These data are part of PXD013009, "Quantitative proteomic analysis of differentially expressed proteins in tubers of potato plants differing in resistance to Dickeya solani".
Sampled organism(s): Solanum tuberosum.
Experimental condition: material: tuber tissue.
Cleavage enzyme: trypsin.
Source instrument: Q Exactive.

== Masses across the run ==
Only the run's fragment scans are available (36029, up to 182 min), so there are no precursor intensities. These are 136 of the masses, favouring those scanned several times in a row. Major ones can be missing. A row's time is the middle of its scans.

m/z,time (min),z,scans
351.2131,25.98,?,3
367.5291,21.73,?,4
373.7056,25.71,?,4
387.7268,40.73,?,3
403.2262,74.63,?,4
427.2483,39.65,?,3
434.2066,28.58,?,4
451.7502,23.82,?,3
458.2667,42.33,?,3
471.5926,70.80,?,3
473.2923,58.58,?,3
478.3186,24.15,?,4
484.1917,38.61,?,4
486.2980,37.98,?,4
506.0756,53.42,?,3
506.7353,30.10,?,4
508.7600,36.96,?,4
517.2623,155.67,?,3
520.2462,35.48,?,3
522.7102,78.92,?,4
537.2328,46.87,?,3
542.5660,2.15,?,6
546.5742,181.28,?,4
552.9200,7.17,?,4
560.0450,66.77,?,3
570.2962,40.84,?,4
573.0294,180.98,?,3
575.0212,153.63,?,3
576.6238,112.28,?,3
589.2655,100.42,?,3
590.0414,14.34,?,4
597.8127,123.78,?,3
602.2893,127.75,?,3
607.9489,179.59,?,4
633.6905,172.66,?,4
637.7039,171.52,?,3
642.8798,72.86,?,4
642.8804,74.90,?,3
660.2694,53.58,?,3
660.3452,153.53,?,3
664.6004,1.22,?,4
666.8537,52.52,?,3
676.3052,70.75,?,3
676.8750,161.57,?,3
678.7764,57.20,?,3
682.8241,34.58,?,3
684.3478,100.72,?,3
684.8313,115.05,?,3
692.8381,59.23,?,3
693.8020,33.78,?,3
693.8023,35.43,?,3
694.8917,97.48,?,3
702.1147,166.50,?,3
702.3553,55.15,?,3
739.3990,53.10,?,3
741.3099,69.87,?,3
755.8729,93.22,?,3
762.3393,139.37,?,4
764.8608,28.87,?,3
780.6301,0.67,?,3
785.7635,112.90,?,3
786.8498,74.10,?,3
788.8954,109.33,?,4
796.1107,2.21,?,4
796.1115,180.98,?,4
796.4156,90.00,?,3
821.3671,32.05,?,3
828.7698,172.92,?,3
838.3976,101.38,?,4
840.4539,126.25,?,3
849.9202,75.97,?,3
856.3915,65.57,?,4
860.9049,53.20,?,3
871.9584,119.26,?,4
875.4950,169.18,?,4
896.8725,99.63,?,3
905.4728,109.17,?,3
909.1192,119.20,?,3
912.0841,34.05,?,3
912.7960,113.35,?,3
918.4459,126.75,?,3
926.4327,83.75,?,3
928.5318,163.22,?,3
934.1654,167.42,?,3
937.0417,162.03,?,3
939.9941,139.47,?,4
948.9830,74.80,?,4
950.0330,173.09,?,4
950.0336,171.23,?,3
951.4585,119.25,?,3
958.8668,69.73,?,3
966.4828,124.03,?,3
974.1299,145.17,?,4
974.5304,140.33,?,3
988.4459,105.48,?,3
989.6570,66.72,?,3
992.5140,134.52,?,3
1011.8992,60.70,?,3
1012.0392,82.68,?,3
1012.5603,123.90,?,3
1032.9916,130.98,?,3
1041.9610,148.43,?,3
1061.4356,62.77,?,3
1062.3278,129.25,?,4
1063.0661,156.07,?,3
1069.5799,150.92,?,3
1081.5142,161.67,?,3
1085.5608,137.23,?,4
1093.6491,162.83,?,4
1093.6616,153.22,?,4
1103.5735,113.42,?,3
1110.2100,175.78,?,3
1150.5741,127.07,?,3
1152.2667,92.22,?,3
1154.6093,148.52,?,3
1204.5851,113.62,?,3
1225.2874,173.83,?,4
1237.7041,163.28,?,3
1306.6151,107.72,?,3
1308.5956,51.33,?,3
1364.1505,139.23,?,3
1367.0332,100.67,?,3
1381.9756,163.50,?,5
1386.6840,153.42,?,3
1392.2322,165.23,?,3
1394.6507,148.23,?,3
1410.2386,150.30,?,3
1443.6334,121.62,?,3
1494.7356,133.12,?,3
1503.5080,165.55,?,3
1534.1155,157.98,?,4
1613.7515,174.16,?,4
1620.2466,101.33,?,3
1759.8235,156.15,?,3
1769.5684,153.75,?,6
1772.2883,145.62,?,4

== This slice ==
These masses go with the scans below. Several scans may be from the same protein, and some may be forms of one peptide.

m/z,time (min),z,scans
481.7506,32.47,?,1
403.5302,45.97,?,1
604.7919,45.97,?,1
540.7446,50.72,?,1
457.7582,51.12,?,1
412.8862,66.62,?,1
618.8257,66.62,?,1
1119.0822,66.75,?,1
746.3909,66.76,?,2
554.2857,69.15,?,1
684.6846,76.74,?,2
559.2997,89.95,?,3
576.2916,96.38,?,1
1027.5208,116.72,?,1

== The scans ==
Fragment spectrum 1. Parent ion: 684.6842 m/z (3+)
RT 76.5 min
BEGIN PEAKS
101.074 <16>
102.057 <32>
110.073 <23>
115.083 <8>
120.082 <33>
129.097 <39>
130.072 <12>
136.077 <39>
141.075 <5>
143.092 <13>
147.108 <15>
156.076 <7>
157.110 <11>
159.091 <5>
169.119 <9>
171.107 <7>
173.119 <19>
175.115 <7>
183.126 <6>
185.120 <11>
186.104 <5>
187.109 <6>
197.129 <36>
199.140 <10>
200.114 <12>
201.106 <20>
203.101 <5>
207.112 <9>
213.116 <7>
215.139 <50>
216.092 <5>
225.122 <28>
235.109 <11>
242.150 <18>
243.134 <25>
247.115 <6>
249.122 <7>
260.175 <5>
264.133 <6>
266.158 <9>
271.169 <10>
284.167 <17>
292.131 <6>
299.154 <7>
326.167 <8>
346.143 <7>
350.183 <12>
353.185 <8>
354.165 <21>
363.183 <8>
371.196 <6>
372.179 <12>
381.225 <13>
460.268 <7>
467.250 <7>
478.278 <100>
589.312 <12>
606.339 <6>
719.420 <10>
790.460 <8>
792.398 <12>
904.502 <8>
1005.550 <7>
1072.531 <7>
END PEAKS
Proposed peptides:
  ELELQYAAETNALQPPHK 99%
Assigned peaks: a1+ (102.057) | immonium H (110.073) | immonium Y (136.077) | internal-YA-CO (207.112) | a2+ (215.139) | b2-H2O+ (225.122) | internal-YA (235.109) | internal-LQ (242.150) | b2+ (243.134) | internal-QY-CO (264.133) | internal-QY (292.131) | internal-ELQ-H2O (353.185) | b3-H2O+ (354.165) | internal-ELQ (371.196) | b3+ (372.179) | y3+ (381.225) | y4-H2O+ (460.268) | b4-H2O+ (467.250) | y4+ (478.278) | y5-NH3+ (589.312) | y5+ (606.339) | y6+ (719.420) | y7+ (790.460) | y8+ (904.502) | y9+ (1005.550)

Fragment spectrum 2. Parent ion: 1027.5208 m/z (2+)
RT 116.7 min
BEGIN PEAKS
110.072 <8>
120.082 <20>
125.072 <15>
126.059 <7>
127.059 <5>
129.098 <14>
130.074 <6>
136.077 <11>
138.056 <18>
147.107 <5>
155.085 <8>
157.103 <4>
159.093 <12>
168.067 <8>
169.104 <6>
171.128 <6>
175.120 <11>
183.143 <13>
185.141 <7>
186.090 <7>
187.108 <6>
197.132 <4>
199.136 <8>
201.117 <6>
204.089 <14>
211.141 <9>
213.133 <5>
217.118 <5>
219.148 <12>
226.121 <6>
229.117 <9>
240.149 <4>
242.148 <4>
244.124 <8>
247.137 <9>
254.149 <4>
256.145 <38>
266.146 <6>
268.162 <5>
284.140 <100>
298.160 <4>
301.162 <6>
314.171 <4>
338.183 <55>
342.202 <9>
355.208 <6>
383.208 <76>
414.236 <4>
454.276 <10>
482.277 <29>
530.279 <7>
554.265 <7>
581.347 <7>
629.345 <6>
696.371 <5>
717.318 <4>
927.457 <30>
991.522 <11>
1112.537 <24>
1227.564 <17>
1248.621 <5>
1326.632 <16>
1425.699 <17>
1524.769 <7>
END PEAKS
Proposed peptides:
  FVPWVVVDGQPLYTDYR 99%
Assigned peaks: immonium F (120.082) | immonium Y (136.077) | immonium W (159.093) | y1+ (175.120) | a2+ (219.148) | internal-VVD (314.171) | y2+ (338.183) | internal-VPW (383.208) | internal-VPWV (482.277) | b4+ (530.279) | internal-PWVVV (581.347) | b5+ (629.345) | internal-PWVVVD (696.371) | y5+ (717.318) | y7+ (927.457) | y9+ (1112.537) | y10+ (1227.564) | y11+ (1326.632) | y12+ (1425.699) | y13+ (1524.769)

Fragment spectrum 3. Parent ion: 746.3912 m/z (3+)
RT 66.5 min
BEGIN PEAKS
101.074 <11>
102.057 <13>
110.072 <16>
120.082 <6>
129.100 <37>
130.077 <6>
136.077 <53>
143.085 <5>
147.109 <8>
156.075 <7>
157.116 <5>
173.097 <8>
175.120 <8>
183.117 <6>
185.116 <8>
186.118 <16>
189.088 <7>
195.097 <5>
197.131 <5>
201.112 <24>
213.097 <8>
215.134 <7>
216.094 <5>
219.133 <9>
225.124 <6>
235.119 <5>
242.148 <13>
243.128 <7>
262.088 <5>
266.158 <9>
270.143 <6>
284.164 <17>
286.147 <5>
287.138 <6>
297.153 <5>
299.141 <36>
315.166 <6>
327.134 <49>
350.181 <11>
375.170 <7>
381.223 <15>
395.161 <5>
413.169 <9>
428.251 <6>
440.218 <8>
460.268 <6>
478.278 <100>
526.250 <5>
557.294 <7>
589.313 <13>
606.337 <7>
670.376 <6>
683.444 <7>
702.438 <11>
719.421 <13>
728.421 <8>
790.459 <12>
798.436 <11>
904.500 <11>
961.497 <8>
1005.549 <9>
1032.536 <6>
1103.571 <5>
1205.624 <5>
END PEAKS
Against scan 1, the neutral mass is about 185.12 Da heavier. Recurring here: scan 1's y3+, y4+, y5+, y6+, y7+, y8+ and y9+. Moved by the same mass: that scan's b2+ to 428.251 (b4+ here), b3+ to 557.294 (b5+ here).
Proposed peptides:
  GKELELQYAAETNALQPPHK 99%
Assigned peaks: immonium H (110.072) | immonium Y (136.077) | internal-PH (235.119) | internal-LQ (242.148) | b5-H2O++ (270.143) | internal-TNA (287.138) | b3-H2O+ (297.153) | b3+ (315.166) | y3+ (381.223) | b4+ (428.251) | y4-H2O+ (460.268) | y4+ (478.278) | b5+ (557.294) | y5-NH3+ (589.313) | y5+ (606.337) | b6+ (670.376) | y6+ (719.421) | y7+ (790.459) | b7+ (798.436) | y8+ (904.500) | b8+ (961.497) | y9+ (1005.549) | b9+ (1032.536) | b10+ (1103.571) | y11+ (1205.624)

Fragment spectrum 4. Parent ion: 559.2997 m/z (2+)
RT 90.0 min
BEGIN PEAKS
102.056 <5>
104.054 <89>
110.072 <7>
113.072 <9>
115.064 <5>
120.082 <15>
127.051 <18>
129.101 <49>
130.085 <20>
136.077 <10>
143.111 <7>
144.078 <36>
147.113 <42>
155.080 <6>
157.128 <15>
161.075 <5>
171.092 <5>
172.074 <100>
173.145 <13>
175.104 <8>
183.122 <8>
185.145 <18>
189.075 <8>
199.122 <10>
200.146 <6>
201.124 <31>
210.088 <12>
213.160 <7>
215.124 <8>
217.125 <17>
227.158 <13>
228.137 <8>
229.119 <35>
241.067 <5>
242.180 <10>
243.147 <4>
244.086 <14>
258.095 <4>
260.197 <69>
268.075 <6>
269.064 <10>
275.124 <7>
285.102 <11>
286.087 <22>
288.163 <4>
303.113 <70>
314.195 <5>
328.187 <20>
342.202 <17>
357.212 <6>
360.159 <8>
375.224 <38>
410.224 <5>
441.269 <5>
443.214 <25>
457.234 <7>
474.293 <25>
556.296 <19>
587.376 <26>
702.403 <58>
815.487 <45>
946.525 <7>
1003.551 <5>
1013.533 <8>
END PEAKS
Proposed peptides:
  NGMIDIVDLK 99%
Assigned peaks: immonium M (104.054) | y1-H2O+ (129.101) | y1-NH3+ (130.085) | a2+ (144.078) | y1+ (147.113) | b2+ (172.074) | internal-ID-CO (201.124) | internal-IV (213.160) | internal-ID (229.119) | y2+ (260.197) | b3-H2O+ (285.102) | b3-NH3+ (286.087) | b3+ (303.113) | internal-DIV (328.187) | internal-IDI (342.202) | y3-H2O+ (357.212) | internal-MID (360.159) | y3+ (375.224) | internal-IDIV (441.269) | internal-DIVD (443.214) | y4+ (474.293) | y5+ (587.376) | y6+ (702.403) | y7+ (815.487) | y8+ (946.525) | y9+ (1003.551)

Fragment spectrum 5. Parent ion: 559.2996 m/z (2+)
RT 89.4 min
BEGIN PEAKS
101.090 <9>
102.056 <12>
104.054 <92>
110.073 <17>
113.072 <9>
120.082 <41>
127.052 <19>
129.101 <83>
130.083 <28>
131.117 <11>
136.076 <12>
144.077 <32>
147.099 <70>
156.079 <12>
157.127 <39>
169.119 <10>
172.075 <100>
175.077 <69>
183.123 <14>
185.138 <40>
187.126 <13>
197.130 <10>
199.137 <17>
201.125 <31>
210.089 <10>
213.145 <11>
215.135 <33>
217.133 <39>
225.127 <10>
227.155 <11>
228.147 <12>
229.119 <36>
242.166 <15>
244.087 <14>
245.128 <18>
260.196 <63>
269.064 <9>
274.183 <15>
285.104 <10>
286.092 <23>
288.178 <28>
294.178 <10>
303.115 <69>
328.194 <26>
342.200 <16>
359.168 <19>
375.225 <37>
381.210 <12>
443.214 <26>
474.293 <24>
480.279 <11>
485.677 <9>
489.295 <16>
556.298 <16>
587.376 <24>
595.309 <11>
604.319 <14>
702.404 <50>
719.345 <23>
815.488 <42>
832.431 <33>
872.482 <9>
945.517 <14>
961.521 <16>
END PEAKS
Same precursor as scan 4. The peaks in common include scan 4's b2+, b3+, y2+, y3+, y4+, y5+, y6+ and y7+.
Proposed peptides:
  NGMIDIVDLK 99%
Assigned peaks: immonium M (104.054) | y1-H2O+ (129.101) | a2+ (144.077) | b2+ (172.075) | y2+ (260.196) | b3-H2O+ (285.104) | b3+ (303.115) | y3+ (375.225) | internal-DIVD (443.214) | y4+ (474.293) | y5+ (587.376) | y6+ (702.404) | y7+ (815.488)

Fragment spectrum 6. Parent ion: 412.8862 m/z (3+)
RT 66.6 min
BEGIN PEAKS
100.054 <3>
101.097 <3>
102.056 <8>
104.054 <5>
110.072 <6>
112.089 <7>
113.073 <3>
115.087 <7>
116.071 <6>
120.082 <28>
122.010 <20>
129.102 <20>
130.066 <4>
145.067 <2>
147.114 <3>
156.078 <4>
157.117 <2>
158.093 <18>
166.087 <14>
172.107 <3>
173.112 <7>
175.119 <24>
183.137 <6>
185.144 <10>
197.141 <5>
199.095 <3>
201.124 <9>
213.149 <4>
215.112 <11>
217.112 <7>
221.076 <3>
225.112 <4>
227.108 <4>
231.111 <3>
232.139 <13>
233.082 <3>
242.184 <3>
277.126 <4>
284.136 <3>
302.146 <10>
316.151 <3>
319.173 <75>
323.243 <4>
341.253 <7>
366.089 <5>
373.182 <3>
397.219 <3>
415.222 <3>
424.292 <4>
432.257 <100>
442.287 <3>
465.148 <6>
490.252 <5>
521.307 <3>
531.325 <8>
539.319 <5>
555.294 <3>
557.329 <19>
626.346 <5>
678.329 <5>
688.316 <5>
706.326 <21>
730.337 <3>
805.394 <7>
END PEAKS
Proposed peptides:
  KLVTDC[Methylthio]VLSGR 99%
Assigned peaks: y1-NH3+ (158.093) | y1+ (175.119) | internal-VT (201.124) | y2-NH3+ (215.112) | y2+ (232.139) | b2+ (242.184) | y3-NH3+ (302.146) | internal-VTD (316.151) | y3+ (319.173) | b3-H2O+ (323.243) | b3+ (341.253) | b4-H2O+ (424.292) | y4+ (432.257) | internal-VTDC[Methylthio] (465.148) | y5+ (531.325) | b5-H2O+ (539.319) | b5+ (557.329) | a6+ (678.329) | b6-H2O+ (688.316) | b6+ (706.326) | b7+ (805.394)

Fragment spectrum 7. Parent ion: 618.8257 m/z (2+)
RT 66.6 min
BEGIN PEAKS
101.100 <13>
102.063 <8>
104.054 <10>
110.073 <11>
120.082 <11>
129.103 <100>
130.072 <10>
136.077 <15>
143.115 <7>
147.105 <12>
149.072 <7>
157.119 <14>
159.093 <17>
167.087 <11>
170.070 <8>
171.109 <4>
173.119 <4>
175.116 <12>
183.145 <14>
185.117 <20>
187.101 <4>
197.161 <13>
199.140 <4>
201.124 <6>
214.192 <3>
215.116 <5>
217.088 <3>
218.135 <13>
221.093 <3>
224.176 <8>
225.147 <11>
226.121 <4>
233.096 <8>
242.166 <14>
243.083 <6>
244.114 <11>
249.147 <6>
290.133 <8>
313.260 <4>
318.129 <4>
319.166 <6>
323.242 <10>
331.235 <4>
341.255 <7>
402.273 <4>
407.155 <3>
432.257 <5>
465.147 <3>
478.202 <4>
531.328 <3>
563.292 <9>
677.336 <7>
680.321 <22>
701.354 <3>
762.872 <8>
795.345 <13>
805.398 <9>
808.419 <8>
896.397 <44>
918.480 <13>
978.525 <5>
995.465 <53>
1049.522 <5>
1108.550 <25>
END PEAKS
The same neutral mass as scan 6, in a different charge state and at about the same time. The peaks in common include that scan's b3+, b7+, y4+ and y5+.
Proposed peptides:
  KLVTDC[Methylthio]VLSGR 99%
Assigned peaks: a2+ (214.192) | y2-NH3+ (215.116) | b2-H2O+ (224.176) | a3+ (313.260) | b3-H2O+ (323.242) | b3+ (341.255) | y4+ (432.257) | internal-VTDC[Methylthio] (465.147) | y5+ (531.328) | y6+ (680.321) | y7+ (795.345) | b7+ (805.398) | y8+ (896.397) | b8+ (918.480) | y9+ (995.465) | y10+ (1108.550)

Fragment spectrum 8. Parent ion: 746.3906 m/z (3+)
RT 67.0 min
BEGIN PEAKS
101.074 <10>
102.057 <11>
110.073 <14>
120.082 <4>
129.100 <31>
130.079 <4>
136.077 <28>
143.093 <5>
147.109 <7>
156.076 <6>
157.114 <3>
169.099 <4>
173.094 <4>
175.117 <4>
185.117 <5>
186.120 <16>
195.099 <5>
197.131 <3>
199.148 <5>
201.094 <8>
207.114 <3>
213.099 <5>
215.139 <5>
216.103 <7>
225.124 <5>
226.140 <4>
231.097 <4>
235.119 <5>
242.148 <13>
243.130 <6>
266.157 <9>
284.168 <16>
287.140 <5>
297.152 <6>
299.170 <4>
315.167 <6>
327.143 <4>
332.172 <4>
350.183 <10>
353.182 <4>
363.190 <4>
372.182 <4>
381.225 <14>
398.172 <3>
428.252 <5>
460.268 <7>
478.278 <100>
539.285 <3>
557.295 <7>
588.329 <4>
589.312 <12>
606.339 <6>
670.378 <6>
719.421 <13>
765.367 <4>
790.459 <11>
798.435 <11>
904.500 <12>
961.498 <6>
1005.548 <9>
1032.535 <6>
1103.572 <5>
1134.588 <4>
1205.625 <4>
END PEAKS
The same precursor as scan 3. The peaks in common include that scan's y3+, y4+, y5+, y6+, y7+, y8+, y9+ and y11+.
Proposed peptides:
  GKELELQYAAETNALQPPHK 99%
Assigned peaks: immonium H (110.073) | immonium Y (136.077) | b2-NH3+ (169.099) | internal-ET (231.097) | internal-PH (235.119) | internal-LQ (242.148) | y2+ (284.168) | internal-NAL (299.170) | b3+ (315.167) | internal-PPH (332.172) | y3+ (381.225) | b4+ (428.252) | y4-H2O+ (460.268) | y4+ (478.278) | b5-H2O+ (539.285) | b5+ (557.295) | y5-NH3+ (589.312) | y5+ (606.339) | b6+ (670.378) | y6+ (719.421) | y7+ (790.459) | b7+ (798.435) | y8+ (904.500) | b8+ (961.498) | y9+ (1005.548) | b9+ (1032.535) | b10+ (1103.572) | y10+ (1134.588) | y11+ (1205.625)

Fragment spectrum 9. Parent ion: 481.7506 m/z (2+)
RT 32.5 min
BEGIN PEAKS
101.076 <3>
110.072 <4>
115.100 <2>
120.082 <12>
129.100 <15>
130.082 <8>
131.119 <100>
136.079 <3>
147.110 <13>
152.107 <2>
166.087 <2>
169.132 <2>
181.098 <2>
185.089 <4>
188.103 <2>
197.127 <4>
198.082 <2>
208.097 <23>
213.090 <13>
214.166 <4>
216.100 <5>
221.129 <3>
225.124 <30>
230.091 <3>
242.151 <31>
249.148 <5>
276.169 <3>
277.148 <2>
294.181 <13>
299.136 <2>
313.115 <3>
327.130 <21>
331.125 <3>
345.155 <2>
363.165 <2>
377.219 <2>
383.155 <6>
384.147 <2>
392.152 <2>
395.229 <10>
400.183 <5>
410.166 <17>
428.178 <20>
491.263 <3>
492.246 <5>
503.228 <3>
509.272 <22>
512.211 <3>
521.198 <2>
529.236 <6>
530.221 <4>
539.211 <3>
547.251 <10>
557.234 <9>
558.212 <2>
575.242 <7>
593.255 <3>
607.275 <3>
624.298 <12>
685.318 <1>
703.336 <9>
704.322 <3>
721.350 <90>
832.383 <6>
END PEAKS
Proposed peptides:
  LQPDNTFK 99%
Assigned peaks: immonium F (120.082) | y1+ (147.110) | b2-NH3+ (225.124) | b2+ (242.151) | y2-H2O+ (276.169) | y2+ (294.181) | internal-DNT-H2O (313.115) | internal-PDN (327.130) | internal-DNT (331.125) | internal-NTF-H2O (345.155) | internal-NTF (363.165) | y3-H2O+ (377.219) | y3+ (395.229) | internal-PDNT (428.178) | y4-H2O+ (491.263) | y4-NH3+ (492.246) | y4+ (509.272) | internal-PDNTF (575.242) | y5-NH3+ (607.275) | y5+ (624.298) | y6-H2O+ (703.336) | y6-NH3+ (704.322) | y6+ (721.350) | y7-NH3+ (832.383)

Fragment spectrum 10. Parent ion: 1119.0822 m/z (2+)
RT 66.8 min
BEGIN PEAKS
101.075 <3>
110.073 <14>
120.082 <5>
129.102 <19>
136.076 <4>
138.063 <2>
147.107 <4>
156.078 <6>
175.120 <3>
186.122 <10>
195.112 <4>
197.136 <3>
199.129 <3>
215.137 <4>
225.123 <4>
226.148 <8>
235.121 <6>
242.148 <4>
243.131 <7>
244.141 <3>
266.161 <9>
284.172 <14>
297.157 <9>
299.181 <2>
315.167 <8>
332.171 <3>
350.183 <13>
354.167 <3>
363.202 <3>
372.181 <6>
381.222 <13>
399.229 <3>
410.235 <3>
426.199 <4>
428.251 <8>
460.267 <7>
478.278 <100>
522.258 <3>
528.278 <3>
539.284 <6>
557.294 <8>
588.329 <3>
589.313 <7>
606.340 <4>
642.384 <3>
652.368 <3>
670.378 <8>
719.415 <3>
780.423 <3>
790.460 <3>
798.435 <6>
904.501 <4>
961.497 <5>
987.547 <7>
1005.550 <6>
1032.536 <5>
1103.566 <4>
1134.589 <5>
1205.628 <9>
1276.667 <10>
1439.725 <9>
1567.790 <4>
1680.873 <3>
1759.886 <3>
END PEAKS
Same neutral mass as scan 8, at another charge and at about the same time. Recurring here: that scan's y4+, y5+, y6+, y7+, y8+, y9+, y10+ and y11+.
Proposed peptides:
  GKELELQYAAETNALQPPHK 99%
Assigned peaks: immonium H (110.073) | y1-H2O+ (129.102) | immonium Y (136.076) | b2+ (186.122) | internal-PP (195.112) | internal-PH (235.121) | internal-LQ (242.148) | y2-H2O+ (266.161) | y2+ (284.172) | b3-H2O+ (297.157) | b3+ (315.167) | internal-PPH (332.171) | y3+ (381.222) | b4+ (428.251) | y4-H2O+ (460.267) | y4+ (478.278) | b5-H2O+ (539.284) | b5+ (557.294) | y5-NH3+ (589.313) | y5+ (606.340) | a6+ (642.384) | b6-H2O+ (652.368) | b6+ (670.378) | y6+ (719.415) | b7-H2O+ (780.423) | y7+ (790.460) | b7+ (798.435) | y8+ (904.501) | b8+ (961.497) | y9-H2O+ (987.547) | y9+ (1005.550) | b9+ (1032.536) | b10+ (1103.566) | y10+ (1134.589) | y11+ (1205.628) | y12+ (1276.667) | y13+ (1439.725) | y14+ (1567.790) | y15+ (1680.873) | b16+ (1759.886)

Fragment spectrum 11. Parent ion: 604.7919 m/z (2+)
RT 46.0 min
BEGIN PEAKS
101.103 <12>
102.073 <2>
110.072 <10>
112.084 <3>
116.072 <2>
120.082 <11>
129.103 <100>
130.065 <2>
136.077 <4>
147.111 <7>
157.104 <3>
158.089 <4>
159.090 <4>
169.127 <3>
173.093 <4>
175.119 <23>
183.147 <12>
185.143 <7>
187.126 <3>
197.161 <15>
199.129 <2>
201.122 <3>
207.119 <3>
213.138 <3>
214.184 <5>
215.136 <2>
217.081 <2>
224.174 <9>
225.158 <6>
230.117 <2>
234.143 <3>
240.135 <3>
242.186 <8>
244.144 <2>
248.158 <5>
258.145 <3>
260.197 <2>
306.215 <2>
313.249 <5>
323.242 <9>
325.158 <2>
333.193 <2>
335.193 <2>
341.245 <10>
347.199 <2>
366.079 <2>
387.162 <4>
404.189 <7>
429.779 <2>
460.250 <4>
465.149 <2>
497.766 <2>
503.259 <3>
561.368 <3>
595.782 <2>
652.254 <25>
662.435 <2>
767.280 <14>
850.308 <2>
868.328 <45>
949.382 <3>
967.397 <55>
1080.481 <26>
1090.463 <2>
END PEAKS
Proposed peptides:
  KLVTDC[Methylthio]VGGDR 99%
Assigned peaks: y1+ (175.119) | internal-VT (201.122) | internal-TD (217.081) | b2-H2O+ (224.174) | b2-NH3+ (225.158) | b2+ (242.186) | b3-H2O+ (323.242) | internal-TDC[Methylthio] (366.079) | y4-NH3+ (387.162) | y4+ (404.189) | internal-VTDC[Methylthio] (465.149) | y5+ (503.259) | precursor-H2O++ (595.782) | y6+ (652.254) | y7+ (767.280) | y8+ (868.328) | y9-H2O+ (949.382) | y9+ (967.397) | y10+ (1080.481)

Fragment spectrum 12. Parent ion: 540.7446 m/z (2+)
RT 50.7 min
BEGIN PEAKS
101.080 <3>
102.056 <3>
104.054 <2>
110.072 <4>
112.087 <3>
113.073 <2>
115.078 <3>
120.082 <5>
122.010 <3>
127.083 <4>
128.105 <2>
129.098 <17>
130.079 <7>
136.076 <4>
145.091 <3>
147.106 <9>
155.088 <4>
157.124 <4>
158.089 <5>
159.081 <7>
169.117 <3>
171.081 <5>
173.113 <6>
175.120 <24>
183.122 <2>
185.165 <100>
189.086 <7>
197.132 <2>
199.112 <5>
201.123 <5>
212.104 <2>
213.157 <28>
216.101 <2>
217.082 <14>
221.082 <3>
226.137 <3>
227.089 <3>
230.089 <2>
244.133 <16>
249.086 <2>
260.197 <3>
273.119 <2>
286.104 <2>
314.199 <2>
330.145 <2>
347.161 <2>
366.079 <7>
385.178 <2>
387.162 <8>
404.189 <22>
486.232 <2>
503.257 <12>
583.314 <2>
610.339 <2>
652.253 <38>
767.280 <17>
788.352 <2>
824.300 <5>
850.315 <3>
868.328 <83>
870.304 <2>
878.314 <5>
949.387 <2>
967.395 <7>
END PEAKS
Against scan 11, this peptide measures about 128.09 Da lighter. The peaks in common include that scan's y1+, y4+, y5+, y6+, y7+, y8+ and y9+.
Proposed peptides:
  LVTDC[Methylthio]VGGDR 99%
Assigned peaks: immonium R-NH3 (112.087) | y1+ (175.120) | a2+ (185.165) | internal-TD-CO (189.086) | internal-VT (201.123) | b2+ (213.157) | internal-TD (217.082) | y2-NH3+ (273.119) | y3-NH3+ (330.145) | internal-TDC[Methylthio] (366.079) | y4-NH3+ (387.162) | y4+ (404.189) | y5-NH3+ (486.232) | y5+ (503.257) | y6+ (652.253) | y7+ (767.280) | y8-H2O+ (850.315) | y8+ (868.328) | y9-H2O+ (949.387) | y9+ (967.395)

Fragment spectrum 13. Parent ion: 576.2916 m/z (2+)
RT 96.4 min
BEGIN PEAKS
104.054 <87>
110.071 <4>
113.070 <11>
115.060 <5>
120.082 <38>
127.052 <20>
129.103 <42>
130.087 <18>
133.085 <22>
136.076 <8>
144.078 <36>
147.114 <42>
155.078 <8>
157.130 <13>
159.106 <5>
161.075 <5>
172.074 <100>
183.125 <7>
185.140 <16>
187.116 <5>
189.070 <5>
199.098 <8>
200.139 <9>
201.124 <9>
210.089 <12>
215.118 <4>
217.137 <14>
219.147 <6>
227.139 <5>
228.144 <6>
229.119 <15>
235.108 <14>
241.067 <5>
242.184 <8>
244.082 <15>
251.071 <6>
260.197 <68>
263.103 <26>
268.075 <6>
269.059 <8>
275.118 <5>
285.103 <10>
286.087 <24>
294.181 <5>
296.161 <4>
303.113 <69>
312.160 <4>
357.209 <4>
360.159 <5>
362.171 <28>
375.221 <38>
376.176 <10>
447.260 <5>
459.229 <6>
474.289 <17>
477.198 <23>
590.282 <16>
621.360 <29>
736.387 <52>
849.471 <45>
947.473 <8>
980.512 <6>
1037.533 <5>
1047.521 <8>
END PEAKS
Proposed peptides:
  NGMIDFVDLK 99%
Assigned peaks: immonium M (104.054) | immonium F (120.082) | y1-H2O+ (129.103) | y1-NH3+ (130.087) | a2+ (144.078) | y1+ (147.114) | internal-GM-CO (161.075) | b2+ (172.074) | internal-GM (189.070) | internal-ID-CO (201.124) | internal-ID (229.119) | internal-DF-CO (235.108) | y2-H2O+ (242.184) | y2+ (260.197) | internal-DF (263.103) | a3+ (275.118) | b3-H2O+ (285.103) | b3-NH3+ (286.087) | b3+ (303.113) | y3-H2O+ (357.209) | internal-MID (360.159) | internal-DFV (362.171) | y3+ (375.221) | y4+ (474.289) | internal-DFVD (477.198) | y5+ (621.360) | y6+ (736.387) | y7+ (849.471) | y8+ (980.512) | y9+ (1037.533)

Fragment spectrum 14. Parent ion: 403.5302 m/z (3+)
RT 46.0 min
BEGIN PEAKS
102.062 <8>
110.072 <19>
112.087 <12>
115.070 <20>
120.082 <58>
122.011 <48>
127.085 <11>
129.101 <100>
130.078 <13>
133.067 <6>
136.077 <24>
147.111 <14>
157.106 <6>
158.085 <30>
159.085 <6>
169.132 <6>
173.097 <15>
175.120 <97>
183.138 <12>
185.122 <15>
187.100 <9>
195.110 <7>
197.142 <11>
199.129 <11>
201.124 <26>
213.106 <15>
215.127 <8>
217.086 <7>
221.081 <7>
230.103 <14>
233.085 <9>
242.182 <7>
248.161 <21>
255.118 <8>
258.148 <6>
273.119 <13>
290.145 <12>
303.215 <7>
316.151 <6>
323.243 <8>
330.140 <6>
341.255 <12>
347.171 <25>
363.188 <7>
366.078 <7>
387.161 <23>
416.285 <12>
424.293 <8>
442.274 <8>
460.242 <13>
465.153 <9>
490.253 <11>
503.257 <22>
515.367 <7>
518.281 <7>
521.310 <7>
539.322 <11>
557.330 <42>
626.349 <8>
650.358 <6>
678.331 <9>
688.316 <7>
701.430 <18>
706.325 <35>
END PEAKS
Compared with scan 12, this peptide measures about 128.09 Da heavier. Shared peaks include scan 12's y1+ and y5+. Shifted by that mass: that scan's b2+ to 341.255 (b3+ here).
Proposed peptides:
  KLVTDC[Methylthio]VGGDR 99%
Assigned peaks: immonium R-NH3 (112.087) | y1+ (175.120) | y2-NH3+ (273.119) | y2+ (290.145) | internal-VTD (316.151) | b3-H2O+ (323.243) | y3-NH3+ (330.140) | b3+ (341.255) | y3+ (347.171) | internal-TDC[Methylthio] (366.078) | y4-NH3+ (387.161) | b4-H2O+ (424.293) | y5+ (503.257) | b5-H2O+ (539.322) | b5+ (557.330) | a6+ (678.331) | b6-H2O+ (688.316) | b6+ (706.325)

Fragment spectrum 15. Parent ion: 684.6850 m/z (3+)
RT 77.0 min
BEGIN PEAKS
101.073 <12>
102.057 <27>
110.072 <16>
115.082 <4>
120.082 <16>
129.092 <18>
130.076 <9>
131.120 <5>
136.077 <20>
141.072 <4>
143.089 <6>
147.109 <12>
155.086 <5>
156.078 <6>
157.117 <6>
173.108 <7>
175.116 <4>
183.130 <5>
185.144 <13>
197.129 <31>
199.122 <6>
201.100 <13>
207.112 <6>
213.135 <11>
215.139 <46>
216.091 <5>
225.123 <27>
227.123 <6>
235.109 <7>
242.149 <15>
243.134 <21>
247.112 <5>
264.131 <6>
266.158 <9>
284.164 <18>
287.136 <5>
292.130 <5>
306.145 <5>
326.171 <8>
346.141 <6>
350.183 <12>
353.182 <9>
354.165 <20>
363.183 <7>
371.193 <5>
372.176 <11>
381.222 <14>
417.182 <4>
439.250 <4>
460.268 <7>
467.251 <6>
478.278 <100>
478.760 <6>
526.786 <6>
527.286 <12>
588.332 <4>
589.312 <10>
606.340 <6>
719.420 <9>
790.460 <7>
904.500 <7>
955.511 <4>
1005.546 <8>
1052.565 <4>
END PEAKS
Same precursor as scan 1. Recurring here: that scan's b3+, y3+, y4+, y5+, y6+, y7+, y8+ and y9+.
Proposed peptides:
  ELELQYAAETNALQPPHK 99%
Assigned peaks: a1+ (102.057) | immonium H (110.072) | immonium Y (136.077) | internal-YA-CO (207.112) | a2+ (215.139) | b2-H2O+ (225.123) | internal-YA (235.109) | internal-LQ (242.149) | b2+ (243.134) | internal-TNA (287.136) | internal-QY (292.130) | internal-YAA (306.145) | internal-ELQ-H2O (353.182) | b3-H2O+ (354.165) | internal-ELQ (371.193) | b3+ (372.176) | y3+ (381.222) | y4-H2O+ (460.268) | b4-H2O+ (467.251) | y4+ (478.278) | y5-NH3+ (589.312) | y5+ (606.340) | y6+ (719.420) | y7+ (790.460) | y8+ (904.500) | y9+ (1005.546)

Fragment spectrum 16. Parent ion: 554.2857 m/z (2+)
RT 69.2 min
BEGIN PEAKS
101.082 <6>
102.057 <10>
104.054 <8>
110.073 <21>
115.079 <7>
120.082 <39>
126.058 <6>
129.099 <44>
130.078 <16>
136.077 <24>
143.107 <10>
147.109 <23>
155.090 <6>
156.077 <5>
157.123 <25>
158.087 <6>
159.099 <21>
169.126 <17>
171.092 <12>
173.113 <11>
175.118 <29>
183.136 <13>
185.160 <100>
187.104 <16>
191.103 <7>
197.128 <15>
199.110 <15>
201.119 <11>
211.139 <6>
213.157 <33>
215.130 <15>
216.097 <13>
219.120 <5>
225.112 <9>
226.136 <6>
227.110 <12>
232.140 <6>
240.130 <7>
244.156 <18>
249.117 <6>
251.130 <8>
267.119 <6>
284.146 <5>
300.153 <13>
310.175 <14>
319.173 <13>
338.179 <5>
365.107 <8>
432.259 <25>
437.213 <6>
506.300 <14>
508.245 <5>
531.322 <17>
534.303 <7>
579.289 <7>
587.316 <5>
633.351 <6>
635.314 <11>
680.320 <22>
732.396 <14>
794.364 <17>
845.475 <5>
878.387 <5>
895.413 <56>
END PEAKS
Proposed peptides:
  LVTNC[Methylthio]VLSGR 99%
Assigned peaks: y1+ (175.118) | b2+ (213.157) | y2+ (232.140) | y3+ (319.173) | y4+ (432.259) | y5+ (531.322) | y6+ (680.320) | y7+ (794.364) | y8-NH3+ (878.387) | y8+ (895.413)

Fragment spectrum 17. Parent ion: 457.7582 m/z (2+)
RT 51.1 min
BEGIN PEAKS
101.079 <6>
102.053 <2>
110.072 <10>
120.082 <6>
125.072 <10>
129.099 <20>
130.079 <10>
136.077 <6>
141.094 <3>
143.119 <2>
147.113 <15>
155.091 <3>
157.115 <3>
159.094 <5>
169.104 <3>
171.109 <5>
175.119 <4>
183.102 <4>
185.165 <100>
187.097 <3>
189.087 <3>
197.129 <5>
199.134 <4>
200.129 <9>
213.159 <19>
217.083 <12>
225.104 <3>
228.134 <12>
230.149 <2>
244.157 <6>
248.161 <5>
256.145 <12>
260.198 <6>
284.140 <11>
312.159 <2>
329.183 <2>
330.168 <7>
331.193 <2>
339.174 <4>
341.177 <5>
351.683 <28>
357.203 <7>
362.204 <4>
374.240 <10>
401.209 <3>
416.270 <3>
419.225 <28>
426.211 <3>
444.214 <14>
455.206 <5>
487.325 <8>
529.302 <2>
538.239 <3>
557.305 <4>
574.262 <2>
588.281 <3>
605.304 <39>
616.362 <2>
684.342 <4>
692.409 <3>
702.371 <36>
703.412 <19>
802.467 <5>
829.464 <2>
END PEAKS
Proposed peptides:
  LVPWGNTK 99%
Assigned peaks: y1+ (147.113) | immonium W (159.094) | a2+ (185.165) | internal-VP (197.129) | b2+ (213.159) | y2-H2O+ (230.149) | y2+ (248.161) | internal-PW-CO (256.145) | internal-PW (284.140) | y6++ (351.683) | y3+ (362.204) | y4+ (419.225) | internal-PWGN (455.206) | y5-NH3+ (588.281) | y5+ (605.304) | y6-H2O+ (684.342)

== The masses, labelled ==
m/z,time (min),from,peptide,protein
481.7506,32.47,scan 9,LQPDNTFK,Gamma interferon inducible lysosomal thiol reductase family protein (M1BU83)
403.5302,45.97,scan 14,KLVTDC[Methylthio]VGGDR,Gamma interferon inducible lysosomal thiol reductase family protein (M1BU83)
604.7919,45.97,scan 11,KLVTDC[Methylthio]VGGDR,Gamma interferon inducible lysosomal thiol reductase family protein (M1BU83)
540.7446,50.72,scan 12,LVTDC[Methylthio]VGGDR,Gamma interferon inducible lysosomal thiol reductase family protein (M1BU83)
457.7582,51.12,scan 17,LVPWGNTK,Gamma interferon inducible lysosomal thiol reductase family protein (M1BU83)
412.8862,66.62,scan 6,KLVTDC[Methylthio]VLSGR,Gamma interferon inducible lysosomal thiol reductase family protein (M1BU83) (or a close relative)
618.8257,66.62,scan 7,KLVTDC[Methylthio]VLSGR,Gamma interferon inducible lysosomal thiol reductase family protein (M1BU83) (or a close relative)
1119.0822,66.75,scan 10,GKELELQYAAETNALQPPHK,Gamma interferon inducible lysosomal thiol reductase family protein (M1BU83)
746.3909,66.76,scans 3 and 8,GKELELQYAAETNALQPPHK,Gamma interferon inducible lysosomal thiol reductase family protein (M1BU83)
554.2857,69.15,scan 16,LVTNC[Methylthio]VLSGR,Gamma interferon inducible lysosomal thiol reductase family protein (M1BU83)
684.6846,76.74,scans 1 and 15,ELELQYAAETNALQPPHK,Gamma interferon inducible lysosomal thiol reductase family protein (M1BU83)
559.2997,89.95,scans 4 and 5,NGMIDIVDLK,a variant or close relative of Gamma interferon inducible lysosomal thiol reductase family protein (M1BU83)
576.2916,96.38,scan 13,NGMIDFVDLK,Gamma interferon inducible lysosomal thiol reductase family protein (M1BU83)
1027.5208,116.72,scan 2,FVPWVVVDGQPLYTDYR,Gamma interferon inducible lysosomal thiol reductase family protein (M1BU83)

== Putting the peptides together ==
- Scans 1, 2, 3, 4, 5, 6, 7, 8, 9, 10, 11, 12, 13, 14, 15, 16 and 17: 11 peptides of Gamma interferon inducible lysosomal thiol reductase family protein (LOC102604365, M1BU83) or of its close relatives.